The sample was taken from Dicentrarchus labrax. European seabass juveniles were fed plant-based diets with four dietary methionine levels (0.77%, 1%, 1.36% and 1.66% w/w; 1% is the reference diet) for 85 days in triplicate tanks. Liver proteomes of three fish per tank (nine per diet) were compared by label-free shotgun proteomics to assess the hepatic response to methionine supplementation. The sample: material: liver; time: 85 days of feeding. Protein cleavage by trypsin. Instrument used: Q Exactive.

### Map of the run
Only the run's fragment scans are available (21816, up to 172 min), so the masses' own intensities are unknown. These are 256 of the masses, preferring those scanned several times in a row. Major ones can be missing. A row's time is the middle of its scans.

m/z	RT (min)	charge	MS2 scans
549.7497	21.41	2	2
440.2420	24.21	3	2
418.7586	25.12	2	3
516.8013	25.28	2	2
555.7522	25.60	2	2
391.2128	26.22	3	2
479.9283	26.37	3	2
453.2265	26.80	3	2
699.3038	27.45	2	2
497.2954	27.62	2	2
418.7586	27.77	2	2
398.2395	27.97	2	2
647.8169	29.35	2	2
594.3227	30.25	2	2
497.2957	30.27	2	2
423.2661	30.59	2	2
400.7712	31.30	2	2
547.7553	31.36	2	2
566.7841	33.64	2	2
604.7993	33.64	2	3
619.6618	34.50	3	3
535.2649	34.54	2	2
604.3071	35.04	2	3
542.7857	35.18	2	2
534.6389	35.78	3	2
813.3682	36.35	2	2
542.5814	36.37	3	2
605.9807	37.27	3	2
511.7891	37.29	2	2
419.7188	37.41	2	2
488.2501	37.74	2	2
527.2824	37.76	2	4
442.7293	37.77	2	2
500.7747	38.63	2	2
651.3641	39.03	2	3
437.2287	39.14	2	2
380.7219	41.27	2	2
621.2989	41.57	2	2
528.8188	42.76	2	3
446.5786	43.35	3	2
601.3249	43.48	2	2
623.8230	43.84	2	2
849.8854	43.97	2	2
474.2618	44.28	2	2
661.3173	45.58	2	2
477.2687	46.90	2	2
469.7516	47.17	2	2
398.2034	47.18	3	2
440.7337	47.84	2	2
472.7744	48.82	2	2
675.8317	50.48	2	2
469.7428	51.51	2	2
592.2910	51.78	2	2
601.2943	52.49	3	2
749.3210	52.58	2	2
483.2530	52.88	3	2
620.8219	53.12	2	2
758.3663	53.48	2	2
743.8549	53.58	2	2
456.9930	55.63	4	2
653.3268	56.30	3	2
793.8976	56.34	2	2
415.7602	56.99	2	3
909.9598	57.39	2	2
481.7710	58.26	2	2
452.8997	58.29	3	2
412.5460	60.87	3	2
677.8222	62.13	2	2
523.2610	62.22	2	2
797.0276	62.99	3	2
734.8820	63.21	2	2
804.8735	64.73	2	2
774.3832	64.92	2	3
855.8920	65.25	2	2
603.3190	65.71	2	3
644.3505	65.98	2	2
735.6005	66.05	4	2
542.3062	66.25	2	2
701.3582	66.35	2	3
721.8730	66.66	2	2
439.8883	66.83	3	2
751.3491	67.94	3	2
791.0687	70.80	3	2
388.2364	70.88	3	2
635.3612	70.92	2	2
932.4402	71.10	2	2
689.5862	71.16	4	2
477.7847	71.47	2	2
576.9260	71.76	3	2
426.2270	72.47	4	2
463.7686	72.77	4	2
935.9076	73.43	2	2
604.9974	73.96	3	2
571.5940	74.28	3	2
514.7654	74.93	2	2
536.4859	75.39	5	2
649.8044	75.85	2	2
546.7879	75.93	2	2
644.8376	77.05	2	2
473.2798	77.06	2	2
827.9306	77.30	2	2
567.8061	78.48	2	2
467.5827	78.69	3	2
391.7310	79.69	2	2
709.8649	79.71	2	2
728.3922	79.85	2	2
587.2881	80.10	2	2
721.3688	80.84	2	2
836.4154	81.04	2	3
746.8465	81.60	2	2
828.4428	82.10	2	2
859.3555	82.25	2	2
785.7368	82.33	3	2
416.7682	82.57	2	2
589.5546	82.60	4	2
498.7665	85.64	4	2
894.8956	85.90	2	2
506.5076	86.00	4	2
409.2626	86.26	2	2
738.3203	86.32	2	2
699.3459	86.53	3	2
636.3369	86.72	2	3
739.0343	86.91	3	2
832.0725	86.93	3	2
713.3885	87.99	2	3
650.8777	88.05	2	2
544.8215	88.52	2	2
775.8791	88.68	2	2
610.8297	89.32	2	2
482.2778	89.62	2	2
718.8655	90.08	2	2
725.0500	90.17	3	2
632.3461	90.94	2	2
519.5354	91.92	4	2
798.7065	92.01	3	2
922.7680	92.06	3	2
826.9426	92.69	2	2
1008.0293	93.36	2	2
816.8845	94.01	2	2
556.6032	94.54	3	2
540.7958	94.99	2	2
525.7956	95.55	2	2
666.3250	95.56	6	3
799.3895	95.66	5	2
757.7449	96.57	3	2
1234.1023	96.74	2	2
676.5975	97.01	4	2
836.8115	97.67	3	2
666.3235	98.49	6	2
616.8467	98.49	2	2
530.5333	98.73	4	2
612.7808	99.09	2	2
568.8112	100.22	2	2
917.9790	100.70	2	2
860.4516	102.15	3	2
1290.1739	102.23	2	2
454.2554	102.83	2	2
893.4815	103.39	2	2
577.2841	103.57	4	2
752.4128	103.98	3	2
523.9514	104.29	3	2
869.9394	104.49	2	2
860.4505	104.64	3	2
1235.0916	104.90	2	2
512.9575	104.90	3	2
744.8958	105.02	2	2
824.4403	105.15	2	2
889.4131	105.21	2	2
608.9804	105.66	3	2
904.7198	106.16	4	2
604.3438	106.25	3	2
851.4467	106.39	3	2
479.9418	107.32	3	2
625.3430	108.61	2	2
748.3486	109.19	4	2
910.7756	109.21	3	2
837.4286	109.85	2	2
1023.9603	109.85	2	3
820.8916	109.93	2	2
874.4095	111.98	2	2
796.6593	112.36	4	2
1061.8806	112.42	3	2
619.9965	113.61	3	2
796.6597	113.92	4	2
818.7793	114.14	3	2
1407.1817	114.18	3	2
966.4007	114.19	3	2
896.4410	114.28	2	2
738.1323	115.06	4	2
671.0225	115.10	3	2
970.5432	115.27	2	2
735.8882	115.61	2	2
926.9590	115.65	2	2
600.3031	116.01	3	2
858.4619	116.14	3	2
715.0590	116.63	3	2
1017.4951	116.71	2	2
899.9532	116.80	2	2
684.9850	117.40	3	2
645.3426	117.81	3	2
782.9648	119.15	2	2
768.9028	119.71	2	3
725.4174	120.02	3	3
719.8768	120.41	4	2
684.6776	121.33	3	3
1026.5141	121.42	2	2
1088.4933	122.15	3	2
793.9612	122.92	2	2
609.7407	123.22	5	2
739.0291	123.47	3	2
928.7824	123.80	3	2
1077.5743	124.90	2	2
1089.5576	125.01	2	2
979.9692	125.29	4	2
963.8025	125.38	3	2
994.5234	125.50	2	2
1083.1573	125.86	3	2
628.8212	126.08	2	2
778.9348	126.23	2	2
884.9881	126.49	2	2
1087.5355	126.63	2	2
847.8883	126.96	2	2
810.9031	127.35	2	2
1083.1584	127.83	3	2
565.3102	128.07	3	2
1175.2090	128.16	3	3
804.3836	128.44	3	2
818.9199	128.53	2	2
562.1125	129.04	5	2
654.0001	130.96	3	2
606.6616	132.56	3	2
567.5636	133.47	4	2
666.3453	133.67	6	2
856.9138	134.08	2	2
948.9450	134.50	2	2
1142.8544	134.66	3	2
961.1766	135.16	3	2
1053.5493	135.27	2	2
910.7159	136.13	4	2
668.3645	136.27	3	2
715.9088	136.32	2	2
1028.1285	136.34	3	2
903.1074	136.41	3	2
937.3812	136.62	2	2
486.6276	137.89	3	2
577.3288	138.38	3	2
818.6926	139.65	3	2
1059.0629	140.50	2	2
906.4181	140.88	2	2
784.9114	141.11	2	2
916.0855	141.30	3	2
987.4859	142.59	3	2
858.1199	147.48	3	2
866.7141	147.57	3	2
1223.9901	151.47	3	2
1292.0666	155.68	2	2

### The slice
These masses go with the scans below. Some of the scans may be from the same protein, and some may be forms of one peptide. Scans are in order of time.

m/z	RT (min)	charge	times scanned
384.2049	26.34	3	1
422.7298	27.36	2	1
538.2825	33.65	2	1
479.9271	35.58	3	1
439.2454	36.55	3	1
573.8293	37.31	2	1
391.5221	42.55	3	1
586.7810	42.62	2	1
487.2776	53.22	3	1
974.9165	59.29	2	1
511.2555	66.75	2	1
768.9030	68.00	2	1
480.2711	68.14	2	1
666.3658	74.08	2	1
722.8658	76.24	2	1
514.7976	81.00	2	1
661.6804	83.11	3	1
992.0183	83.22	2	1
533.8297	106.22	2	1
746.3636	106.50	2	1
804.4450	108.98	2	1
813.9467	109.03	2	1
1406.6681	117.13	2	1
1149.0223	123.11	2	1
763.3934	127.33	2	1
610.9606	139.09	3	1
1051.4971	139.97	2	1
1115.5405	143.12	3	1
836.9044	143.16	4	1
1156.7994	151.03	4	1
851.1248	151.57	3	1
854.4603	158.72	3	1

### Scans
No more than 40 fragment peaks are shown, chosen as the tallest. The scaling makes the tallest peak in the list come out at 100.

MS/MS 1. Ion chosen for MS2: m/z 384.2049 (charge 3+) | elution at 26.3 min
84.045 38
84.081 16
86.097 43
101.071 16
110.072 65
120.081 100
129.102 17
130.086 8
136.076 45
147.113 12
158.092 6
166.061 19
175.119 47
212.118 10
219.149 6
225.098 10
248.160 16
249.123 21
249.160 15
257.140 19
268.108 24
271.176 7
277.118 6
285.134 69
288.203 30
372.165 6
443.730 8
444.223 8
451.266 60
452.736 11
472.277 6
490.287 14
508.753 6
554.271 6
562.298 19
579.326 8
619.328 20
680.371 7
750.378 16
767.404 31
Peaks accounted for:
175.119 → y1+ +R
288.203 → y2+ +I
451.266 → y3+ +Y
579.326 → y4+ +Q
680.371 → y5+ +T
767.404 → y6+ +S
452.736 → y7++ +H
158.092 → y1-NH3+
271.176 → y2-NH3+
562.298 → y4-NH3+
750.378 → y6-NH3+
443.730 → y7-H2O++
444.223 → y7-NH3++
554.271 → b5-H2O+
219.149 → a2+
225.098 → internal HS
257.140 → internal FH-CO
285.134 → internal FH
372.165 → internal FHS
84.045 → immonium Q-NH3
86.097 → immonium L/I
101.071 → immonium Q
110.072 → immonium H
120.081 → immonium F
136.076 → immonium Y
Ranking:
#1 VFHSTQYIR [very strong, 99%]
Protein: Phenylalanine-4-hydroxylase (pah, A0A8C4NXA4)

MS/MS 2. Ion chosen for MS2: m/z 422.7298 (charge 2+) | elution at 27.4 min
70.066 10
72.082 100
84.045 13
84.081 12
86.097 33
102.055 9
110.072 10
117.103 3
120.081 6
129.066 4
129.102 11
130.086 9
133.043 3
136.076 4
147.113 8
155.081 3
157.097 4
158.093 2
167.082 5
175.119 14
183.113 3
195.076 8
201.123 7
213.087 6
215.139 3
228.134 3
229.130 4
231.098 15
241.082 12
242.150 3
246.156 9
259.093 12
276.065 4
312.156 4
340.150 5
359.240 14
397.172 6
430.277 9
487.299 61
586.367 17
Peaks accounted for:
175.119 → y1+ +R
246.156 → y2+ +A
359.240 → y3+ +L
430.277 → y4+ +A
487.299 → y5+ +G
586.367 → y6+ +V
259.093 → b2+ +EE
158.093 → y1-NH3+
229.130 → y2-NH3+
241.082 → b2-H2O+
340.150 → b3-H2O+
397.172 → b4-H2O+
102.055 → a1+
231.098 → a2+
129.066 → internal GA
129.102 → internal VG-CO
157.097 → internal VG
228.134 → internal VGA
242.150 → internal GAL
72.082 → immonium V
84.045 → immonium E-H2O
86.097 → immonium L/I
Ranking:
#1 EEVGALAR [very strong, 99%]
Protein: Phenylalanine-4-hydroxylase (pah, A0A8C4NXA4)

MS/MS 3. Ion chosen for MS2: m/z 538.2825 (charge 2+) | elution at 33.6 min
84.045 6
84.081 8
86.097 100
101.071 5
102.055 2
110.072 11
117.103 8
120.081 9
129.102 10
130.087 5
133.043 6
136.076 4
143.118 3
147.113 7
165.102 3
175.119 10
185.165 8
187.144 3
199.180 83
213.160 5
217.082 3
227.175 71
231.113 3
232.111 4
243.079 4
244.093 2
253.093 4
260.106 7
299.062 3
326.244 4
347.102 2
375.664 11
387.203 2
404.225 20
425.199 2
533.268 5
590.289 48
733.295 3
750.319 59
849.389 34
Peaks accounted for:
175.119 → y1+ +R
404.225 → y4+ +GAT
533.268 → y5+ +E
590.289 → y6+ +G
750.319 → y7+ +C[Carbamidomethyl]
375.664 → y7++
849.389 → y8+ +V
425.199 → y8++
227.175 → b2+ +LL
326.244 → b3+ +V
733.295 → y7-NH3+
199.180 → a2+
185.165 → internal LV-CO
213.160 → internal LV
232.111 → internal VC[Carbamidomethyl]-CO
244.093 → internal GEG
260.106 → internal VC[Carbamidomethyl]
347.102 → internal C[Carbamidomethyl]GE
84.045 → immonium E-H2O
86.097 → immonium L/I
102.055 → immonium E
133.043 → immonium C(cam)
Ranking:
#1 LLVC[Carbamidomethyl]GEGATR [very strong, 99%]
Protein: alanine transaminase (gpt, A0A8C4HGV0)

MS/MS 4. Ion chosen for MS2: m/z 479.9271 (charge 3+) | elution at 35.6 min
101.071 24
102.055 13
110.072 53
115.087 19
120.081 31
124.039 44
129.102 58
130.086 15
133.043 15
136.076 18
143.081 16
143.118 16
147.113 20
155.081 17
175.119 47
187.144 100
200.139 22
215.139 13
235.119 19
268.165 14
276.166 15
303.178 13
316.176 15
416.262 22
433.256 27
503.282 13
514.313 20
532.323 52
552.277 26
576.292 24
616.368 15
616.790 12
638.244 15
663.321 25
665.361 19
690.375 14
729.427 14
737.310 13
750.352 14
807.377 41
Peaks accounted for:
175.119 → y1+ +R
303.178 → y2+ +Q
416.262 → y3+ +L
576.292 → y4+ +C[Carbamidomethyl]
663.321 → y5+ +S
750.352 → y6+ +S
807.377 → y7+ +G
235.119 → b2+ +HP
433.256 → b4+ +VV
532.323 → b5+ +V
316.176 → b3-H2O+
514.313 → b5-H2O+
101.071 → immonium Q
110.072 → immonium H
133.043 → immonium C(cam)
Ranking:
#1 HPVVVVGSSC[Carbamidomethyl]LQR [very strong, 99%]
Protein: NADH-ubiquinone oxidoreductase 75 kDa subunit, mitochondrial (A0A8C4ES99)

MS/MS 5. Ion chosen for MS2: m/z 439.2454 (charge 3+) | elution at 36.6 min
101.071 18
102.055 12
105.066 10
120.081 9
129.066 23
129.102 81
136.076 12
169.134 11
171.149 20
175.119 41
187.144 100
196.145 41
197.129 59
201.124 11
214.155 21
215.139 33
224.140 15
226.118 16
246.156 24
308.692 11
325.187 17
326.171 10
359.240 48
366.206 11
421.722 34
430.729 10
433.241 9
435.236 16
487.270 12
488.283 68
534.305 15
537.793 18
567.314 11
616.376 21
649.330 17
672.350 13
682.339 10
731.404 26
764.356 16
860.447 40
Peaks accounted for:
175.119 → y1+ +R
246.156 → y2+ +A
359.240 → y3+ +I
488.283 → y4+ +E
616.376 → y5+ +K
308.692 → y5++
731.404 → y6+ +D
366.206 → y6++
860.447 → y7+ +E
430.729 → y7++
487.270 → y8++ +I
537.793 → y9++ +T
421.722 → y7-H2O++
224.140 → b2-H2O+
325.187 → b3-H2O+
326.171 → b3-NH3+
567.314 → b5-H2O+
682.339 → b6-H2O+
101.071 → a1+
214.155 → a2+
433.241 → p-H2O+++
187.144 → internal IT-CO
197.129 → internal IT-H2O
215.139 → internal IT
102.055 → immonium E
Ranking:
#1 QITIEDKEIAR [very strong, 99%]
Protein: Flotillin (LOC127363465, A0A8P4KI06)

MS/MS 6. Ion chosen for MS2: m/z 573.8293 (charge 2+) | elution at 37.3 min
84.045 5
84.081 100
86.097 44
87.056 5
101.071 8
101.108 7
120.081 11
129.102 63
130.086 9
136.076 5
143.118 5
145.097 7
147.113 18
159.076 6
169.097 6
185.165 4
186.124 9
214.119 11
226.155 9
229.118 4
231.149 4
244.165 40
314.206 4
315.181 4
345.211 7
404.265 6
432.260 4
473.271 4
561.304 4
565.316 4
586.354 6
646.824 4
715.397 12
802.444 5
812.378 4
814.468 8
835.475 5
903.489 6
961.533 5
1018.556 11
Peaks accounted for:
147.113 → y1+ +K
244.165 → y2+ +P
345.211 → y3+ +T
473.271 → y4+ +Q
586.354 → y5+ +I
715.397 → y6+ +E
814.468 → y7+ +V
961.533 → y8+ +F
1018.556 → y9+ +G
186.124 → b2+ +KG
432.260 → b4+ +FV
561.304 → b5+ +E
802.444 → b7+ +IQ
903.489 → b8+ +T
129.102 → y1-H2O+
130.086 → y1-NH3+
226.155 → y2-H2O+
169.097 → b2-NH3+
315.181 → b3-H2O+
101.108 → a1+
404.265 → a4+
565.316 → p-NH3++
229.118 → internal VE
84.045 → immonium E-H2O
84.081 → immonium K-NH3
86.097 → immonium L/I
101.071 → immonium Q
120.081 → immonium F
Ranking:
#1 KGFVEIQTPK [very strong, 99%]
Protein: Aspartate--tRNA ligase, cytoplasmic (dars1, A0A8C4I1I2)

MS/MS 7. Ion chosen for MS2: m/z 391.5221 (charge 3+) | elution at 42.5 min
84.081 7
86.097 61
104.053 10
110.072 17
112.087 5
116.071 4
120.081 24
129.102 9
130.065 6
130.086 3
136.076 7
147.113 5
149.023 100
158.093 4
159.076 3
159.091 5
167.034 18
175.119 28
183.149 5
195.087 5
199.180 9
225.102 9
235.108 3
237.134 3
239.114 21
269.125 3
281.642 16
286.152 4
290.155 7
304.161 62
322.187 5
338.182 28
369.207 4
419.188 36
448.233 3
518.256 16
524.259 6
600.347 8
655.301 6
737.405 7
Peaks accounted for:
175.119 → y1+ +R
304.161 → y2+ +E
419.188 → y3+ +D
518.256 → y4+ +V
239.114 → b2+ +TH
338.182 → b3+ +V
524.259 → b4+ +W
655.301 → b5+ +M
158.093 → y1-NH3+
286.152 → y2-H2O+
237.134 → internal HV
104.053 → immonium M
110.072 → immonium H
112.087 → immonium R-NH3
159.091 → immonium W
Ranking:
#1 THVWMVDER [very strong, 99%]
Protein: GDH/6PGL endoplasmic bifunctional protein (h6pd, A0A8P4G5N0)

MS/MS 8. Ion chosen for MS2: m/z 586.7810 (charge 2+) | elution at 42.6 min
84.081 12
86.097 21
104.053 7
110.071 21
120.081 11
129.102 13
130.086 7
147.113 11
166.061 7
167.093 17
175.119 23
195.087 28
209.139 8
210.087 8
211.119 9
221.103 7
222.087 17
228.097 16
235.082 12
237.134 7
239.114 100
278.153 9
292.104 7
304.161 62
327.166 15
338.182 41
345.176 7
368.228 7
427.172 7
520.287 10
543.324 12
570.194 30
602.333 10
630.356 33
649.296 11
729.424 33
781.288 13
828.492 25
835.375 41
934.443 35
The same neutral mass as scan 7, at another charge and at about the same time. Shared peaks include scan 7's b2+, b3+, y1+ and y2+.
Peaks accounted for:
175.119 → y1+ +R
304.161 → y2+ +E
649.296 → y5+ +MVD
835.375 → y6+ +W
934.443 → y7+ +V
239.114 → b2+ +TH
338.182 → b3+ +V
221.103 → b2-H2O+
211.119 → a2+
209.139 → internal HV-CO
237.134 → internal HV
104.053 → immonium M
110.071 → immonium H
Ranking:
#1 THVWMVDER [very strong, 99%]
Protein: GDH/6PGL endoplasmic bifunctional protein (h6pd, A0A8P4G5N0)
Likely interfering peptide: ASSVVVSGTPIR, 2+, precursor 586.84. Ions: b4+ 345.176, y5+ 543.324, y6+ 630.356, y7+ 729.424, y8+ 828.492

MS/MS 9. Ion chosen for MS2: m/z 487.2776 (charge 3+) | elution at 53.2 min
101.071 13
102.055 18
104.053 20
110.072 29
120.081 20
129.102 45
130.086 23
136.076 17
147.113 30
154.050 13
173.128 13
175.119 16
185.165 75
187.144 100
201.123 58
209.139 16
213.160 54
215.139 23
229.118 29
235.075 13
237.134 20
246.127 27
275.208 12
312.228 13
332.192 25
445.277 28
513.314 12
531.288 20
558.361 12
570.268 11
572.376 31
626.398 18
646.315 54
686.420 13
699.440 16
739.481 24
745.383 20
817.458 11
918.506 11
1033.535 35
Peaks accounted for:
147.113 → y1+ +K
275.208 → y2+ +K
572.376 → y5+ +PTV
686.420 → y6+ +N
817.458 → y7+ +M
918.506 → y8+ +T
1033.535 → y9+ +D
213.160 → b2+ +VL
129.102 → y1-H2O+
130.086 → y1-NH3+
185.165 → a2+
104.053 → immonium M
Ranking:
#1 VLTIDTMNPTVKK [very strong, 99%]
Protein: alanine transaminase (gpt, A0A8C4HGV0)

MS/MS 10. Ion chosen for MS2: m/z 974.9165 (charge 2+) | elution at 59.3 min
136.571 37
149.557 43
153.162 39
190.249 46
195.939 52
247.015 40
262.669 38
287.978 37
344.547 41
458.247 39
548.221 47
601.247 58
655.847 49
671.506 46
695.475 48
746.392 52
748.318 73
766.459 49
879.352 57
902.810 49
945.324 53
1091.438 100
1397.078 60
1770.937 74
Peaks accounted for:
601.247 → y4+
748.318 → y5+ +F
879.352 → y6+ +M
1091.438 → y8+ +PD
Ranking:
#1 EATDKGQQPDMFYC[Carbamidomethyl]MK [strong, 90%]
Protein: alanine transaminase (gpt, A0A8C4HGV0)

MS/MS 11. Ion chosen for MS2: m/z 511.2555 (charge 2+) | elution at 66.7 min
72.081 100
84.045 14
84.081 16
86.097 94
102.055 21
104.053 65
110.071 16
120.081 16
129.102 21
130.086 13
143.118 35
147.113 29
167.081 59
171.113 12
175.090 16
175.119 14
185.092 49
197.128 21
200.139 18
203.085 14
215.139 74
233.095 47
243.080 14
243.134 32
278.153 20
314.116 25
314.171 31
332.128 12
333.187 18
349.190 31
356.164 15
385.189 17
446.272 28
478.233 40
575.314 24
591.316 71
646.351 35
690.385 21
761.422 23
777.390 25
Peaks accounted for:
147.113 → y1+ +K
278.153 → y2+ +M
349.190 → y3+ +A
478.233 → y4+ +E
591.316 → y5+ +I
690.385 → y6+ +V
761.422 → y7+ +A
332.128 → b3+ +EMA
129.102 → y1-H2O+
130.086 → y1-NH3+
243.080 → b2-H2O+
314.116 → b3-H2O+
102.055 → a1+
233.095 → a2+
143.118 → internal AV-CO
171.113 → internal AV
175.090 → internal MA-CO
203.085 → internal MA
314.171 → internal IEA
72.081 → immonium V
84.045 → immonium E-H2O
84.081 → immonium K-NH3
86.097 → immonium L/I
104.053 → immonium M
Ranking:
#1 EMAVIEAMK [very strong, 99%]
Protein: ethanolamine-phosphate cytidylyltransferase (A0A8C4GQV5)
Likely interfering peptide: EIMAELTGR, 2+, precursor 510.26. Ions: y1+ 175.119, b2+ 243.134, y3+ 333.187, y4+ 446.272, y5+ 575.314, y6+ 646.351, y7+ 777.390

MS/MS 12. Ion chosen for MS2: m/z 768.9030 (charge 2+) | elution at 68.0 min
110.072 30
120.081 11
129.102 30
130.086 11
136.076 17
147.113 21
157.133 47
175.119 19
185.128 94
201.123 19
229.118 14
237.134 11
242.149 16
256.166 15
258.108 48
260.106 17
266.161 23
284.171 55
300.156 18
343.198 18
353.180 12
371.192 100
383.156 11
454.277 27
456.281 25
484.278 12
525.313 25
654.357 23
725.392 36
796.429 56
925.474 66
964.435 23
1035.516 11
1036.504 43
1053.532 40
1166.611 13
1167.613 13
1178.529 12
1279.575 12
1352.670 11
Peaks accounted for:
147.113 → y1+ +K
284.171 → y2+ +H
454.277 → y4+ +AV
525.313 → y5+ +A
654.357 → y6+ +E
725.392 → y7+ +A
796.429 → y8+ +A
925.474 → y9+ +E
1053.532 → y10+ +Q
1166.611 → y11+ +I
1352.670 → y13+ +AD
185.128 → b2+ +LA
256.166 → b3+ +A
371.192 → b4+ +D
484.278 → b5+ +I
129.102 → y1-H2O+
130.086 → y1-NH3+
266.161 → y2-H2O+
1035.516 → y10-H2O+
1036.504 → y10-NH3+
353.180 → b4-H2O+
157.133 → a2+
343.198 → a4+
456.281 → a5+
201.123 → internal DI-CO
229.118 → internal DI
237.134 → internal VH
242.149 → internal IQ
258.108 → internal QE
300.156 → internal ADI
110.072 → immonium H
1167.613 → y11+ M+1
Ranking:
#1 LAADIQEAAEAAVHK [very strong, 99%]
Protein: GDH/6PGL endoplasmic bifunctional protein (h6pd, A0A8P4G5N0)

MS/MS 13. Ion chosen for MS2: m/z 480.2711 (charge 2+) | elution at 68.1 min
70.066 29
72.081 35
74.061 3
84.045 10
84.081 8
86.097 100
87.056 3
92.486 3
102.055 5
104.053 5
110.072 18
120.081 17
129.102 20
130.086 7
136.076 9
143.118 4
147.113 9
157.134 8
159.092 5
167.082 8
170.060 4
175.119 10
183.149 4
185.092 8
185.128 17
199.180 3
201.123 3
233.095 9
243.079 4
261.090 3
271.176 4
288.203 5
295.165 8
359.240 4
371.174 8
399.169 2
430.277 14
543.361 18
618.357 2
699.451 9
Peaks accounted for:
175.119 → y1+ +R
288.203 → y2+ +I
359.240 → y3+ +A
430.277 → y4+ +A
543.361 → y5+ +I
699.451 → y7+ +GV
261.090 → b2+ +EM
271.176 → y2-NH3+
243.079 → b2-H2O+
399.169 → b4-H2O+
102.055 → a1+
233.095 → a2+
157.134 → internal IA-CO
185.128 → internal IA
72.081 → immonium V
84.045 → immonium E-H2O
86.097 → immonium L/I
104.053 → immonium M
Ranking:
#1 EMGVIAAIR [very strong, 99%]
Protein: Cold shock domain-containing protein E1 (A0A8C4II24)

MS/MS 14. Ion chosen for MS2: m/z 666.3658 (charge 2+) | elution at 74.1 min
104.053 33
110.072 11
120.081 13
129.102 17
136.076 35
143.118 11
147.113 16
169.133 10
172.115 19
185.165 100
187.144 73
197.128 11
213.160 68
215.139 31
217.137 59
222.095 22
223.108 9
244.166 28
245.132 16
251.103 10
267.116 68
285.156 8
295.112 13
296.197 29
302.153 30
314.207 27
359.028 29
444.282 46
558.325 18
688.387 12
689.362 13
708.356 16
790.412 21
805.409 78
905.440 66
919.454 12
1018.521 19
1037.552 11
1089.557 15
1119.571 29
Compared with scan 9, the neutral mass is about 128.09 Da lighter. Shared peaks include that scan's b2+ and y1+. Shifted by that mass: scan 9's y5+ to 444.282 (y4+ here), y6+ to 558.325 (y5+ here), y7+ to 689.362 (y6+ here), y8+ to 790.412 (y7+ here), y9+ to 905.440 (y8+ here).
Peaks accounted for:
147.113 → y1+ +K
444.282 → y4+ +PTV
558.325 → y5+ +N
689.362 → y6+ +M
790.412 → y7+ +T
905.440 → y8+ +D
1018.521 → y9+ +I
1119.571 → y10+ +T
213.160 → b2+ +VL
314.207 → b3+ +T
129.102 → y1-H2O+
296.197 → b3-H2O+
185.165 → a2+
187.144 → internal LT-CO
197.128 → internal LT-H2O
215.139 → internal LT
104.053 → immonium M
Ranking:
#1 VLTIDTMNPTVK [very strong, 99%]
Protein: alanine transaminase (gpt, A0A8C4HGV0)

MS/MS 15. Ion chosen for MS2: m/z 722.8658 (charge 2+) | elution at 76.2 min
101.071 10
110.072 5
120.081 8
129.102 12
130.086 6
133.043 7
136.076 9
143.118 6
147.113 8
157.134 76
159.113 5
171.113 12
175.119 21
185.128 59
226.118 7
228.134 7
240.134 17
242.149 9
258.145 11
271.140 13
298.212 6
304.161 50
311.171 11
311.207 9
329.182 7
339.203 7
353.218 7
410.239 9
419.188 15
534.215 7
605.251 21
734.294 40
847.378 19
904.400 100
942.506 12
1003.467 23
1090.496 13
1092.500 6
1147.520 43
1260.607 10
Peaks accounted for:
175.119 → y1+ +R
304.161 → y2+ +E
419.188 → y3+ +D
534.215 → y4+ +D
605.251 → y5+ +A
734.294 → y6+ +E
847.378 → y7+ +I
904.400 → y8+ +G
1003.467 → y9+ +V
1090.496 → y10+ +S
1147.520 → y11+ +G
1260.607 → y12+ +L
185.128 → b2+ +AI
298.212 → b3+ +L
157.134 → a2+
143.118 → internal LG-CO
171.113 → internal LG
240.134 → internal LGS-H2O
258.145 → internal LGS
Ranking:
#1 AILGSVGIEADDER [very strong, 99%]
Protein: Large ribosomal subunit protein P2 (RLA2, E6ZEZ5)

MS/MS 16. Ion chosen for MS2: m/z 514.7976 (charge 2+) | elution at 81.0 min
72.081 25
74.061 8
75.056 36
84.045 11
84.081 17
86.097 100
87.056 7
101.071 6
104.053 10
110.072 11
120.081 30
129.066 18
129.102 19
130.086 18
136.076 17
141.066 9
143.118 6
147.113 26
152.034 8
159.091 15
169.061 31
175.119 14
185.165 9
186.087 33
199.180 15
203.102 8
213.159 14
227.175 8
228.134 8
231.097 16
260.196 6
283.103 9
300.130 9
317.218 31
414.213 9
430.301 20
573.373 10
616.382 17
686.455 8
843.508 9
Peaks accounted for:
147.113 → y1+ +K
260.196 → y2+ +I
317.218 → y3+ +G
430.301 → y4+ +I
616.382 → y5+ +W
843.508 → y7+ +NL
186.087 → b2+ +GQ
300.130 → b3+ +N
129.102 → y1-H2O+
130.086 → y1-NH3+
169.061 → b2-NH3+
283.103 → b3-NH3+
228.134 → internal NL
414.213 → internal NLW
84.045 → immonium Q-NH3
84.081 → immonium K-NH3
86.097 → immonium L/I
87.056 → immonium N
101.071 → immonium Q
159.091 → immonium W
Ranking:
#1 GQNLWIGIK [very strong, 99%]
Protein: Vesicle-fusing ATPase (A0A8C4I641)

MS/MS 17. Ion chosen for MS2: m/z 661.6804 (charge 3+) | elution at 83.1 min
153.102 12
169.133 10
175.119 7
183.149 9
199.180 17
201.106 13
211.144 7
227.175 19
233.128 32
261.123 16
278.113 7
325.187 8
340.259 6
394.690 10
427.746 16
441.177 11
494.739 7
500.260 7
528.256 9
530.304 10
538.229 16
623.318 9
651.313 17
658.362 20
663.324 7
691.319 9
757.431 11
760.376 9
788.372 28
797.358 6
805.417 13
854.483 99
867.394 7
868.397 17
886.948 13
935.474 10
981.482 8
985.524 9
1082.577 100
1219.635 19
Peaks accounted for:
175.119 → y1+ +R
530.304 → y4+ +LNQ
658.362 → y5+ +Q
757.431 → y6+ +V
854.483 → y7+ +P
427.746 → y7++
985.524 → y8+ +M
1082.577 → y9+ +P
1219.635 → y10+ +H
805.417 → y13++ +YNI
886.948 → y14++ +Y
935.474 → y15++ +P
211.144 → b2+ +IP
651.313 → b5+ +YYN
981.482 → b8-NH3+
183.149 → a2+
623.318 → a5+
233.128 → internal PY-CO
261.123 → internal PY
278.113 → internal YN
325.187 → internal PVQ
441.177 → internal YYN
528.256 → internal YNIH
538.229 → internal PYYN
788.372 → internal PYYNIH
Ranking:
#1 IPYYNIHPMPVQLNQR [very strong, 99%]
Protein: GDH/6PGL endoplasmic bifunctional protein (h6pd, A0A8P4G5N0)

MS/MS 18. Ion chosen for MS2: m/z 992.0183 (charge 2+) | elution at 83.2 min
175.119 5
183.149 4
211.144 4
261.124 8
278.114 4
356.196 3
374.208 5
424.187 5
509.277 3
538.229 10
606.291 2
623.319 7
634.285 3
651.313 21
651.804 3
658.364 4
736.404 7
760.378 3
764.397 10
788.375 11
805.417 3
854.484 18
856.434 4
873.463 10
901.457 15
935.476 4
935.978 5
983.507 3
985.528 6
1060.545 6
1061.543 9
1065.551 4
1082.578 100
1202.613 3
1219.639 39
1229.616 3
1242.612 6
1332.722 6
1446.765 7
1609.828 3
Same neutral mass as scan 17, in a different charge state and at about the same time. The peaks in common include that scan's y1+, y5+, y7+, y8+, y9+, y10+, y13++ and y15++.
Peaks accounted for:
175.119 → y1+ +R
658.364 → y5+
854.484 → y7+ +PV
985.528 → y8+ +M
1082.578 → y9+ +P
1219.639 → y10+ +H
1332.722 → y11+ +I
1446.765 → y12+ +N
1609.828 → y13+ +Y
805.417 → y13++
935.476 → y15++ +PY
211.144 → b2+ +IP
374.208 → b3+ +Y
651.313 → b5+ +YN
764.397 → b6+ +I
901.457 → b7+ +H
1065.551 → y9-NH3+
1202.613 → y10-NH3+
356.196 → b3-H2O+
634.285 → b5-NH3+
183.149 → a2+
623.319 → a5+
736.404 → a6+
873.463 → a7+
983.507 → p-NH3++
261.124 → internal PY
278.114 → internal YN
424.187 → internal PYY
538.229 → internal PYYN
788.375 → internal PYYNIH
935.978 → y15++ M+1
Ranking:
#1 IPYYNIHPMPVQLNQR [very strong, 99%]
Protein: GDH/6PGL endoplasmic bifunctional protein (h6pd, A0A8P4G5N0)

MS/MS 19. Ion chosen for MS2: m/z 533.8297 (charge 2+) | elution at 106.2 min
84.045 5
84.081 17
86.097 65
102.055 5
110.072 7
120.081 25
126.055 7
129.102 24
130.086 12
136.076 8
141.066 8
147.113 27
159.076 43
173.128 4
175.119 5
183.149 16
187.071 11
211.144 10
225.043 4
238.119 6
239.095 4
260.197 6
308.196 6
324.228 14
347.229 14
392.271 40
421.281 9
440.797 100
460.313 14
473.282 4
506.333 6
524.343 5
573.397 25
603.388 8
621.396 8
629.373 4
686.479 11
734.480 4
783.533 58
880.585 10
Peaks accounted for:
147.113 → y1+ +K
260.197 → y2+ +L
347.229 → y3+ +S
460.313 → y4+ +I
573.397 → y5+ +L
686.479 → y6+ +I
783.533 → y7+ +P
392.271 → y7++
880.585 → y8+ +P
440.797 → y8++
187.071 → b2+ +DA
129.102 → y1-H2O+
130.086 → y1-NH3+
159.076 → a2+
183.149 → internal PI-CO
211.144 → internal PI
308.196 → internal PPI
324.228 → internal PIL
421.281 → internal PPIL
524.343 → internal PILIS
621.396 → internal PPILIS
84.081 → immonium K-NH3
86.097 → immonium L/I
Ranking:
#1 DAPPILISLK [very strong, 99%]
Protein: Coronin (coro1a, A0A8C4ERZ8)

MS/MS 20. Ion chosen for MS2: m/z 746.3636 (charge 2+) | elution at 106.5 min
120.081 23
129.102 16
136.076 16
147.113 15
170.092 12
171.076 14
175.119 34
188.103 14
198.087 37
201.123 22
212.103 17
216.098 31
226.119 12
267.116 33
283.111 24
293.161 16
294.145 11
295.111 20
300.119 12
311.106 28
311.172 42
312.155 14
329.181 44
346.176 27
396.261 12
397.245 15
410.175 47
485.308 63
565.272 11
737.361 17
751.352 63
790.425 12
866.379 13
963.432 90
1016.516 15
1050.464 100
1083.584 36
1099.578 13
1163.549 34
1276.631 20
Peaks accounted for:
175.119 → y1+ +R
565.272 → y4+ +NFE
751.352 → y5+ +W
866.379 → y6+ +D
963.432 → y7+ +P
1050.464 → y8+ +S
1163.549 → y9+ +I
1276.631 → y10+ +L
216.098 → b2+ +QS
329.181 → b3+ +L
198.087 → b2-H2O+
311.172 → b3-H2O+
312.155 → b3-NH3+
188.103 → a2+
737.361 → p-H2O++
201.123 → internal SL
300.119 → internal SPD
120.081 → immonium F
Ranking:
#1 QSLISPDWNFER [very strong, 99%]
Protein: Vesicle-fusing ATPase (A0A8C4I641)

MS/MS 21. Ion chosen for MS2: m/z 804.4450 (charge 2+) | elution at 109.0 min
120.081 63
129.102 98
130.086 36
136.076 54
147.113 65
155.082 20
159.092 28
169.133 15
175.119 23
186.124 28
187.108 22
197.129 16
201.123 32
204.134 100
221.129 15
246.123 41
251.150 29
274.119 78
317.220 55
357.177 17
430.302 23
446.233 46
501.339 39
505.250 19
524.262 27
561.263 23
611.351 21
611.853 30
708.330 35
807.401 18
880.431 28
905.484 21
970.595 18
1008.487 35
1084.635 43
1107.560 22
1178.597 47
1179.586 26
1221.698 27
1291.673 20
Peaks accounted for:
147.113 → y1+ +K
204.134 → y2+ +G
317.220 → y3+ +L
430.302 → y4+ +L
501.339 → y5+ +A
970.595 → y9+
1084.635 → y10+ +N
1221.698 → y11+ +H
611.351 → y11++
274.119 → b2+ +SW
524.262 → b4+ +LH
880.431 → b7+ +NEL
1008.487 → b8+ +Q
1107.560 → b9+ +V
1178.597 → b10+ +A
1291.673 → b11+ +L
129.102 → y1-H2O+
130.086 → y1-NH3+
186.124 → y2-H2O+
187.108 → y2-NH3+
246.123 → a2+
251.150 → internal LH
357.177 → internal NEL
159.092 → immonium W
611.853 → y11++ M+1
Ranking:
#1 SWLHNELQVALLGK [very strong, 99%]
Protein: NADH-ubiquinone oxidoreductase 75 kDa subunit, mitochondrial (A0A8C4ES99)

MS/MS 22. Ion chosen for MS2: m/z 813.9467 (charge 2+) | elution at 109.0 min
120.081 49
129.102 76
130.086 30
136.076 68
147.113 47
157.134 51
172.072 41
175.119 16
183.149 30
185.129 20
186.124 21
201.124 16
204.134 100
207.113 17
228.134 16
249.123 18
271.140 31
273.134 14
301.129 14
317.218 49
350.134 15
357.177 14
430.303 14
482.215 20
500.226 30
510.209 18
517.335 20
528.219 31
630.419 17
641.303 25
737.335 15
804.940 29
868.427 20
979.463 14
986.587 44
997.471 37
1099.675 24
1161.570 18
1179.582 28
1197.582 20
Peaks accounted for:
147.113 → y1+ +K
204.134 → y2+ +G
317.218 → y3+ +L
430.303 → y4+ +L
517.335 → y5+ +S
630.419 → y6+ +L
986.587 → y9+ +NLE
1099.675 → y10+ +I
528.219 → b4+
641.303 → b5+ +I
868.427 → b7+ +NL
997.471 → b8+ +E
1197.582 → b10+ +LS
129.102 → y1-H2O+
130.086 → y1-NH3+
186.124 → y2-H2O+
510.209 → b4-H2O+
737.335 → b6-H2O+
979.463 → b8-H2O+
1179.582 → b10-H2O+
249.123 → a2+
500.226 → a4+
804.940 → p-H2O++
201.124 → internal LS
228.134 → internal IN
357.177 → internal NLE
120.081 → immonium F
Ranking:
#1 EFNHINLELSLLGK [very strong, 99%]
Protein: Large ribosomal subunit protein uL6 (rpl9, A0A8C4IW25)

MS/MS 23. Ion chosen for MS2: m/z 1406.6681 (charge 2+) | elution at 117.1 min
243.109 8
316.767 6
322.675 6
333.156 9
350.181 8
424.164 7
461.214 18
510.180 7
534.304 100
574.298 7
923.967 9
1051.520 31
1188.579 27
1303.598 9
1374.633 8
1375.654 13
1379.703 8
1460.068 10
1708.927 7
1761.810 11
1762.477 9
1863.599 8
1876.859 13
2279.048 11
Peaks accounted for:
534.304 → y4+
1051.520 → y9+
1188.579 → y10+ +H
1303.598 → y11+ +D
1374.633 → y12+ +A
333.156 → b3+ +FAN
461.214 → b4+ +Q
574.298 → b5+ +I
1761.810 → b16+
243.109 → internal NQ
Ranking:
#1 FANQILSYGSELDADHPGFTDPVYR [strong, 90%]
Protein: Phenylalanine-4-hydroxylase (pah, A0A8C4NXA4)

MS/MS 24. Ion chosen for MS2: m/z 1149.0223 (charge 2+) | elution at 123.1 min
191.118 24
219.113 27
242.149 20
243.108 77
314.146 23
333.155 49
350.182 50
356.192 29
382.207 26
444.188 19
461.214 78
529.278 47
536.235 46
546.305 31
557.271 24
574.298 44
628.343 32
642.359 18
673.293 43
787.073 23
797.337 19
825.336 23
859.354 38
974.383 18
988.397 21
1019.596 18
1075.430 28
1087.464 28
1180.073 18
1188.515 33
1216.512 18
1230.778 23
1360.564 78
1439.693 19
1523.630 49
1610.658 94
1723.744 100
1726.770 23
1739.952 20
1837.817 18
Compared with scan 23, this peptide measures about 515.29 Da lighter. Recurring here: that scan's b3+, b4+ and b5+. Shifted by that mass: scan 23's y9+ to 536.235 (y5+ here), y10+ to 673.293 (y6+ here), y12+ to 859.354 (y8+ here).
Peaks accounted for:
536.235 → y5+
673.293 → y6+ +H
859.354 → y8+ +AD
974.383 → y9+ +D
1087.464 → y10+ +L
1216.512 → y11+ +E
1360.564 → y13+ +GS
1523.630 → y14+ +Y
1610.658 → y15+ +S
1723.744 → y16+ +L
219.113 → b2+ +FA
333.155 → b3+ +N
461.214 → b4+ +Q
574.298 → b5+ +I
444.188 → b4-NH3+
557.271 → b5-NH3+
191.118 → a2+
546.305 → a5+
242.149 → internal QI
243.108 → internal NQ
314.146 → internal ANQ
356.192 → internal NQI
Ranking:
#1 FANQILSYGSELDADHPGFTD [very strong, 99%]
Protein: Phenylalanine-4-hydroxylase (pah, A0A8C4NXA4)

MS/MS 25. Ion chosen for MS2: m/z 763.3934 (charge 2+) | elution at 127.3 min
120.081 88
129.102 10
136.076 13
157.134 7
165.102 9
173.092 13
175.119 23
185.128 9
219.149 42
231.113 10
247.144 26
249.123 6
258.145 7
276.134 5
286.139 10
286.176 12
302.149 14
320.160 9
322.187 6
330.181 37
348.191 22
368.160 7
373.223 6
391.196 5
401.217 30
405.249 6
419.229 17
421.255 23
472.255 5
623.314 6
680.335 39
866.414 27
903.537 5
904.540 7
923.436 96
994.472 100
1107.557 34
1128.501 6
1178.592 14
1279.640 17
Peaks accounted for:
175.119 → y1+ +R
322.187 → y2+ +F
421.255 → y3+ +V
623.314 → y5+ +SD
680.335 → y6+ +G
866.414 → y7+ +W
923.436 → y8+ +G
994.472 → y9+ +A
1107.557 → y10+ +I
1178.592 → y11+ +A
1279.640 → y12+ +T
247.144 → b2+ +VF
348.191 → b3+ +T
419.229 → b4+ +A
330.181 → b3-H2O+
401.217 → b4-H2O+
219.149 → a2+
157.134 → internal AI-CO
173.092 → internal TA
185.128 → internal AI
231.113 → internal FT-H2O
249.123 → internal FT
286.176 → internal TAI
302.149 → internal FTA-H2O
320.160 → internal FTA
120.081 → immonium F
Ranking:
#1 VFTAIAGWGSDVFR [very strong, 99%]
Protein: Aquaporin 7 (AQP7, E6ZG26)

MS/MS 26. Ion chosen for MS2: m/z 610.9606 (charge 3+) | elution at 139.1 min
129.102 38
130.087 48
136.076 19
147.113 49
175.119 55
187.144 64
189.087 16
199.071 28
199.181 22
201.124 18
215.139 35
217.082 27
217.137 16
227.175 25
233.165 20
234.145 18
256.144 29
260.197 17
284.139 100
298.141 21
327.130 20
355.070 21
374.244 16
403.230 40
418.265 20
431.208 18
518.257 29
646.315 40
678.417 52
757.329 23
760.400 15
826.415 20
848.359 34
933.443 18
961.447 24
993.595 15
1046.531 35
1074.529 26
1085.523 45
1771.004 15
Peaks accounted for:
175.119 → y1+ +R
403.230 → y3+ +LD
518.257 → y4+ +D
646.315 → y5+ +Q
1085.523 → y9+
217.082 → b2+ +DT
199.071 → b2-H2O+
298.141 → b3-H2O+
189.087 → a2+
327.130 → internal PND
431.208 → internal PWF
757.329 → internal PWFPND
Ranking:
#1 DTVPWFPNDIQDLDR [strong, 90%]
Protein: Phenylalanine-4-hydroxylase (pah, A0A8C4NXA4)

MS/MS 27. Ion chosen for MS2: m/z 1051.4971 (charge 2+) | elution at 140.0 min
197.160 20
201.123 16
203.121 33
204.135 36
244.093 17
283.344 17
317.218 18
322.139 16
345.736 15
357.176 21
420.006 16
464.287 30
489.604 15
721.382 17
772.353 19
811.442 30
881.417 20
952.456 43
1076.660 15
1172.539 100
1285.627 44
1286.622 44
Peaks accounted for:
204.135 → y2+ +GK
317.218 → y3+ +L
464.287 → y4+ +F
721.382 → y6+ +EQ
881.417 → y7+ +C[Carbamidomethyl]
952.456 → y8+ +A
1172.539 → y10+ +GY
1285.627 → y11+ +L
203.121 → a2+
244.093 → internal EN
357.176 → internal NEL
1286.622 → y11+ M+1
Ranking:
#1 VMTENELLGYAC[Carbamidomethyl]EQFLGK [strong, 90%]
Protein: Flotillin (LOC127363465, A0A8P4KI06)

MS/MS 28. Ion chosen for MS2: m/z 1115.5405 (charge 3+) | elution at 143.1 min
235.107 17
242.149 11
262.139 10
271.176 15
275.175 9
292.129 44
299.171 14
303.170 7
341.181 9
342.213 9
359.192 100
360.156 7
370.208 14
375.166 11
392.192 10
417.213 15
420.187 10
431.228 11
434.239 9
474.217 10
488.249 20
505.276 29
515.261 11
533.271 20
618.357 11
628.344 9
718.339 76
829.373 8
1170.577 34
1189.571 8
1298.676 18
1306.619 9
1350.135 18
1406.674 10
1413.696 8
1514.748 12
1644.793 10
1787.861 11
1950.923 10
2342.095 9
Peaks accounted for:
262.139 → y2+ +DK
359.192 → y3+ +P
474.217 → y4+ +D
718.339 → y6+ +PF
1170.577 → y10+
1298.676 → y11+ +K
1413.696 → y12+ +D
1514.748 → y13+ +T
1787.861 → y15+ +C[Carbamidomethyl]L
1950.923 → y16+ +Y
1189.571 → y20++
1306.619 → y22++ +SF
1350.135 → y23++ +S
1406.674 → y24++ +L
235.107 → b2+ +AY
292.129 → b3+ +G
420.187 → b5+ +AG
533.271 → b6+ +L
341.181 → y3-H2O+
829.373 → y7-NH3+
515.261 → b6-H2O+
628.344 → b7-H2O+
392.192 → a5+
505.276 → a6+
242.149 → internal LQ
299.171 → internal GAGL
360.156 → internal PFD
375.166 → internal C[Carbamidomethyl]LT
Ranking:
#1 AYGAGLLSSFGELQYC[Carbamidomethyl]LTDKPNLQPFDPDK [very strong, 99%]
Protein: Phenylalanine-4-hydroxylase (pah, A0A8C4NXA4)

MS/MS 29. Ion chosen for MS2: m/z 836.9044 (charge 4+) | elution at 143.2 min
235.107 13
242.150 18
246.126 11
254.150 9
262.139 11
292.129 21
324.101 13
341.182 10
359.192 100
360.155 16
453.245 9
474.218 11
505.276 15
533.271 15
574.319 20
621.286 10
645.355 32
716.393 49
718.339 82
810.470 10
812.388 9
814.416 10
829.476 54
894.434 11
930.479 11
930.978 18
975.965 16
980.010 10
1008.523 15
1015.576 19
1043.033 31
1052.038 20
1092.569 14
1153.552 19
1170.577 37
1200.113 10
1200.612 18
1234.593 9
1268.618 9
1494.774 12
Same neutral mass as scan 28, in a different charge state and at about the same time. Shared peaks include that scan's b2+, b3+, b6+, y2+, y3+, y4+, y6+ and y10+.
Peaks accounted for:
262.139 → y2+ +DK
359.192 → y3+ +P
474.218 → y4+ +D
621.286 → y5+ +F
718.339 → y6+ +P
1170.577 → y10+
814.416 → y14++
894.434 → y15++ +C[Carbamidomethyl]
975.965 → y16++ +Y
235.107 → b2+ +AY
292.129 → b3+ +G
533.271 → b6+ +AGL
1153.552 → b12+
341.182 → y3-H2O+
505.276 → a6+
242.150 → internal LQ
324.101 → internal YC[Carbamidomethyl]
360.155 → internal PFD
453.245 → internal PNLQ
Ranking:
#1 AYGAGLLSSFGELQYC[Carbamidomethyl]LTDKPNLQPFDPDK [strong, 90%]
Protein: Phenylalanine-4-hydroxylase (pah, A0A8C4NXA4)

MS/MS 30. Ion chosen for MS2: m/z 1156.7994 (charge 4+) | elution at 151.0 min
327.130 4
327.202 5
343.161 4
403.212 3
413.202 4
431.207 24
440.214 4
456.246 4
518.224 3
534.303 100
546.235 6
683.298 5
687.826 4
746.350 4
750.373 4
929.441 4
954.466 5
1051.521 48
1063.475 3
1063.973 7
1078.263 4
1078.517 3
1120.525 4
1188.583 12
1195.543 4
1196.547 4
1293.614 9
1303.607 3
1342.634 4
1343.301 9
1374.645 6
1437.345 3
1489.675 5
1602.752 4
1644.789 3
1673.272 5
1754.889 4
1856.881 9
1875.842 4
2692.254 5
Relative to scan 23, this peptide measures about 1811.85 Da heavier. The peaks in common include scan 23's y4+, y9+, y10+, y11+ and y12+.
Peaks accounted for:
534.303 → y4+
750.373 → y6+ +TD
954.466 → y8+ +GF
1051.521 → y9+ +P
1188.583 → y10+ +H
1303.607 → y11+ +D
1374.645 → y12+ +A
687.826 → y12++
1489.675 → y13+ +D
1602.752 → y14+ +L
1875.842 → y17+ +GSE
1063.475 → y19++ +SY
1342.634 → y35+++
413.202 → b4+
746.350 → b6+ +WF
327.130 → internal PND
343.161 → internal NDI
431.207 → internal PWF
440.214 → internal PNDI
518.224 → internal PGFTD
683.298 → internal PNDIQD
1063.973 → y19++ M+1
Ranking:
#1 DTVPWFPNDIQDLDRFANQILSYGSELDADHPGFTDPVYR [strong, 90%]
Protein: Phenylalanine-4-hydroxylase (pah, A0A8C4NXA4)

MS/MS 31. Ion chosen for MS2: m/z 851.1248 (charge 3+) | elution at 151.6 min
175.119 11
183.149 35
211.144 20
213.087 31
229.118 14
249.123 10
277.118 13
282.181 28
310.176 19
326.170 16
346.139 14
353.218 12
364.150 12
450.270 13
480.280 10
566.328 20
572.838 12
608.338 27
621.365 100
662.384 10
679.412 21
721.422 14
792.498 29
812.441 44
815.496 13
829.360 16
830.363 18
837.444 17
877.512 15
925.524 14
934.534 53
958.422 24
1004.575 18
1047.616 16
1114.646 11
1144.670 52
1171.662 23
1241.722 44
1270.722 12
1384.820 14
Peaks accounted for:
310.176 → y2+ +YK
480.280 → y4+ +GL
608.338 → y6+ +GA
721.422 → y7+ +L
877.512 → y9+ +GV
934.534 → y10+ +G
1047.616 → y11+ +I
1144.670 → y12+ +P
572.838 → y12++
1241.722 → y13+ +P
621.365 → y13++
958.422 → b8+
183.149 → internal PL-CO
211.144 → internal PL
282.181 → internal PLA
353.218 → internal PLAA
450.270 → internal PLAAP
Ranking:
#1 AGN[Deamidated]GWWWVPLAAPPIGGVLGAGLYK [moderate, 80%]
#2 another sequence or form [very weak, 20%]
Protein: Aquaporin 7 (AQP7, E6ZG26), if the peptide is right

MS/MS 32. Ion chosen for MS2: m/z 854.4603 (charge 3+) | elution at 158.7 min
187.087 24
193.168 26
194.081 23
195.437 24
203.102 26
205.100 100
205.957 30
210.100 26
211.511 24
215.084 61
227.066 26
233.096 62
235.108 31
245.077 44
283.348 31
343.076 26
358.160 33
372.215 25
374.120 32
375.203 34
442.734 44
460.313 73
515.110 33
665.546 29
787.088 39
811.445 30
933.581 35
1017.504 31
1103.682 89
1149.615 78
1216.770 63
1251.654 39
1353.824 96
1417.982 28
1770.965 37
Peaks accounted for:
460.313 → y4+
933.581 → y8+
1103.682 → y10+ +AV
1216.770 → y11+ +L
1353.824 → y12+ +H
233.096 → b2+ +MT
215.084 → b2-H2O+
205.100 → a2+
358.160 → internal DEL
374.120 → internal EDE
375.203 → internal NFL
Ranking:
#1 MTEDELVYNIHLAVNFLVSLLK [strong, 90%]
Protein: Ribosomal protein (rpl10a, A0A8C4GSZ2)

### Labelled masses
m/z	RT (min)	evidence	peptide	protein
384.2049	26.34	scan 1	VFHSTQYIR	pah
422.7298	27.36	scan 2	EEVGALAR	pah
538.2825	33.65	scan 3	LLVC[Carbamidomethyl]GEGATR	gpt
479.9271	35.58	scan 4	HPVVVVGSSC[Carbamidomethyl]LQR	NADH-ubiquinone oxidoreductase 75 kDa subunit, mitochondrial (A0A8C4ES99)
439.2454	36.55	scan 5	QITIEDKEIAR	Flotillin (A0A8P4KI06)
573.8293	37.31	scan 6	KGFVEIQTPK	dars1
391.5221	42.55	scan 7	THVWMVDER	h6pd
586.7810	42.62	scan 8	THVWMVDER	h6pd
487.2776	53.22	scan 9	VLTIDTMNPTVKK	gpt
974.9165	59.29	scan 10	EATDKGQQPDMFYC[Carbamidomethyl]MK	gpt
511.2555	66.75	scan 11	EMAVIEAMK	ethanolamine-phosphate cytidylyltransferase (A0A8C4GQV5)
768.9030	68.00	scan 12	LAADIQEAAEAAVHK	h6pd
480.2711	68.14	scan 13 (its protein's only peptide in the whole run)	EMGVIAAIR	Cold shock domain-containing protein E1 (A0A8C4II24) (rests on one peptide)
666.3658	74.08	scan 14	VLTIDTMNPTVK	gpt
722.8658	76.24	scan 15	AILGSVGIEADDER	RLA2
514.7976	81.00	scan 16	GQNLWIGIK	Vesicle-fusing ATPase (A0A8C4I641)
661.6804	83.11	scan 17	IPYYNIHPMPVQLNQR	h6pd
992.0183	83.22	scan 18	IPYYNIHPMPVQLNQR	h6pd
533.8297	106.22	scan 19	DAPPILISLK	coro1a
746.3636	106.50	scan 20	QSLISPDWNFER	Vesicle-fusing ATPase (A0A8C4I641)
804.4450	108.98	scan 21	SWLHNELQVALLGK	NADH-ubiquinone oxidoreductase 75 kDa subunit, mitochondrial (A0A8C4ES99)
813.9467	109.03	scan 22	EFNHINLELSLLGK	rpl9
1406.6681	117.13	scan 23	FANQILSYGSELDADHPGFTDPVYR	pah
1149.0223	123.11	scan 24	FANQILSYGSELDADHPGFTD	pah
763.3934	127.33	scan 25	VFTAIAGWGSDVFR	AQP7
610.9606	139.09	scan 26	DTVPWFPNDIQDLDR	pah
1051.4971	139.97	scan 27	VMTENELLGYAC[Carbamidomethyl]EQFLGK	Flotillin (A0A8P4KI06)
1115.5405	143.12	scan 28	AYGAGLLSSFGELQYC[Carbamidomethyl]LTDKPNLQPFDPDK	pah
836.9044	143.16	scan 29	AYGAGLLSSFGELQYC[Carbamidomethyl]LTDKPNLQPFDPDK	pah
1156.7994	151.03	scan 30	DTVPWFPNDIQDLDRFANQILSYGSELDADHPGFTDPVYR	pah
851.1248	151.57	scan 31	AGN[Deamidated]GWWWVPLAAPPIGGVLGAGLYK (uncertain)	AQP7, if the peptide is right
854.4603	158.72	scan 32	MTEDELVYNIHLAVNFLVSLLK	rpl10a

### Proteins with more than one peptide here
- Scans 1, 2, 23, 24, 26, 28, 29 and 30: 7 peptides of Phenylalanine-4-hydroxylase (pah, A0A8C4NXA4). These scans cover residues 51-58, 124-163, 270-278 and 350-379 of its 460 residues.
- Scans 3, 9, 10 and 14: 4 peptides of alanine transaminase (gpt, A0A8C4HGV0). These scans cover residues 98-110, 248-257 and 504-519 of its 573 residues.
- Scans 4 and 21: 2 peptides of NADH-ubiquinone oxidoreductase 75 kDa subunit, mitochondrial (A0A8C4ES99). These scans cover residues 428-441 and 478-490 of its 734 residues.
- Scans 5 and 27: 2 peptides of Flotillin (LOC127363465, A0A8P4KI06). These scans cover residues 122-139 and 312-322 of its 475 residues.
- Scans 7, 8, 12, 17 and 18: 3 peptides of GDH/6PGL endoplasmic bifunctional protein (h6pd, A0A8P4G5N0). These scans cover residues 567-581, 614-622 and 646-661 of its 791 residues.
- Scans 16 and 20: 2 peptides of Vesicle-fusing ATPase (A0A8C4I641). These scans cover residues 205-216 and 699-707 of its 856 residues.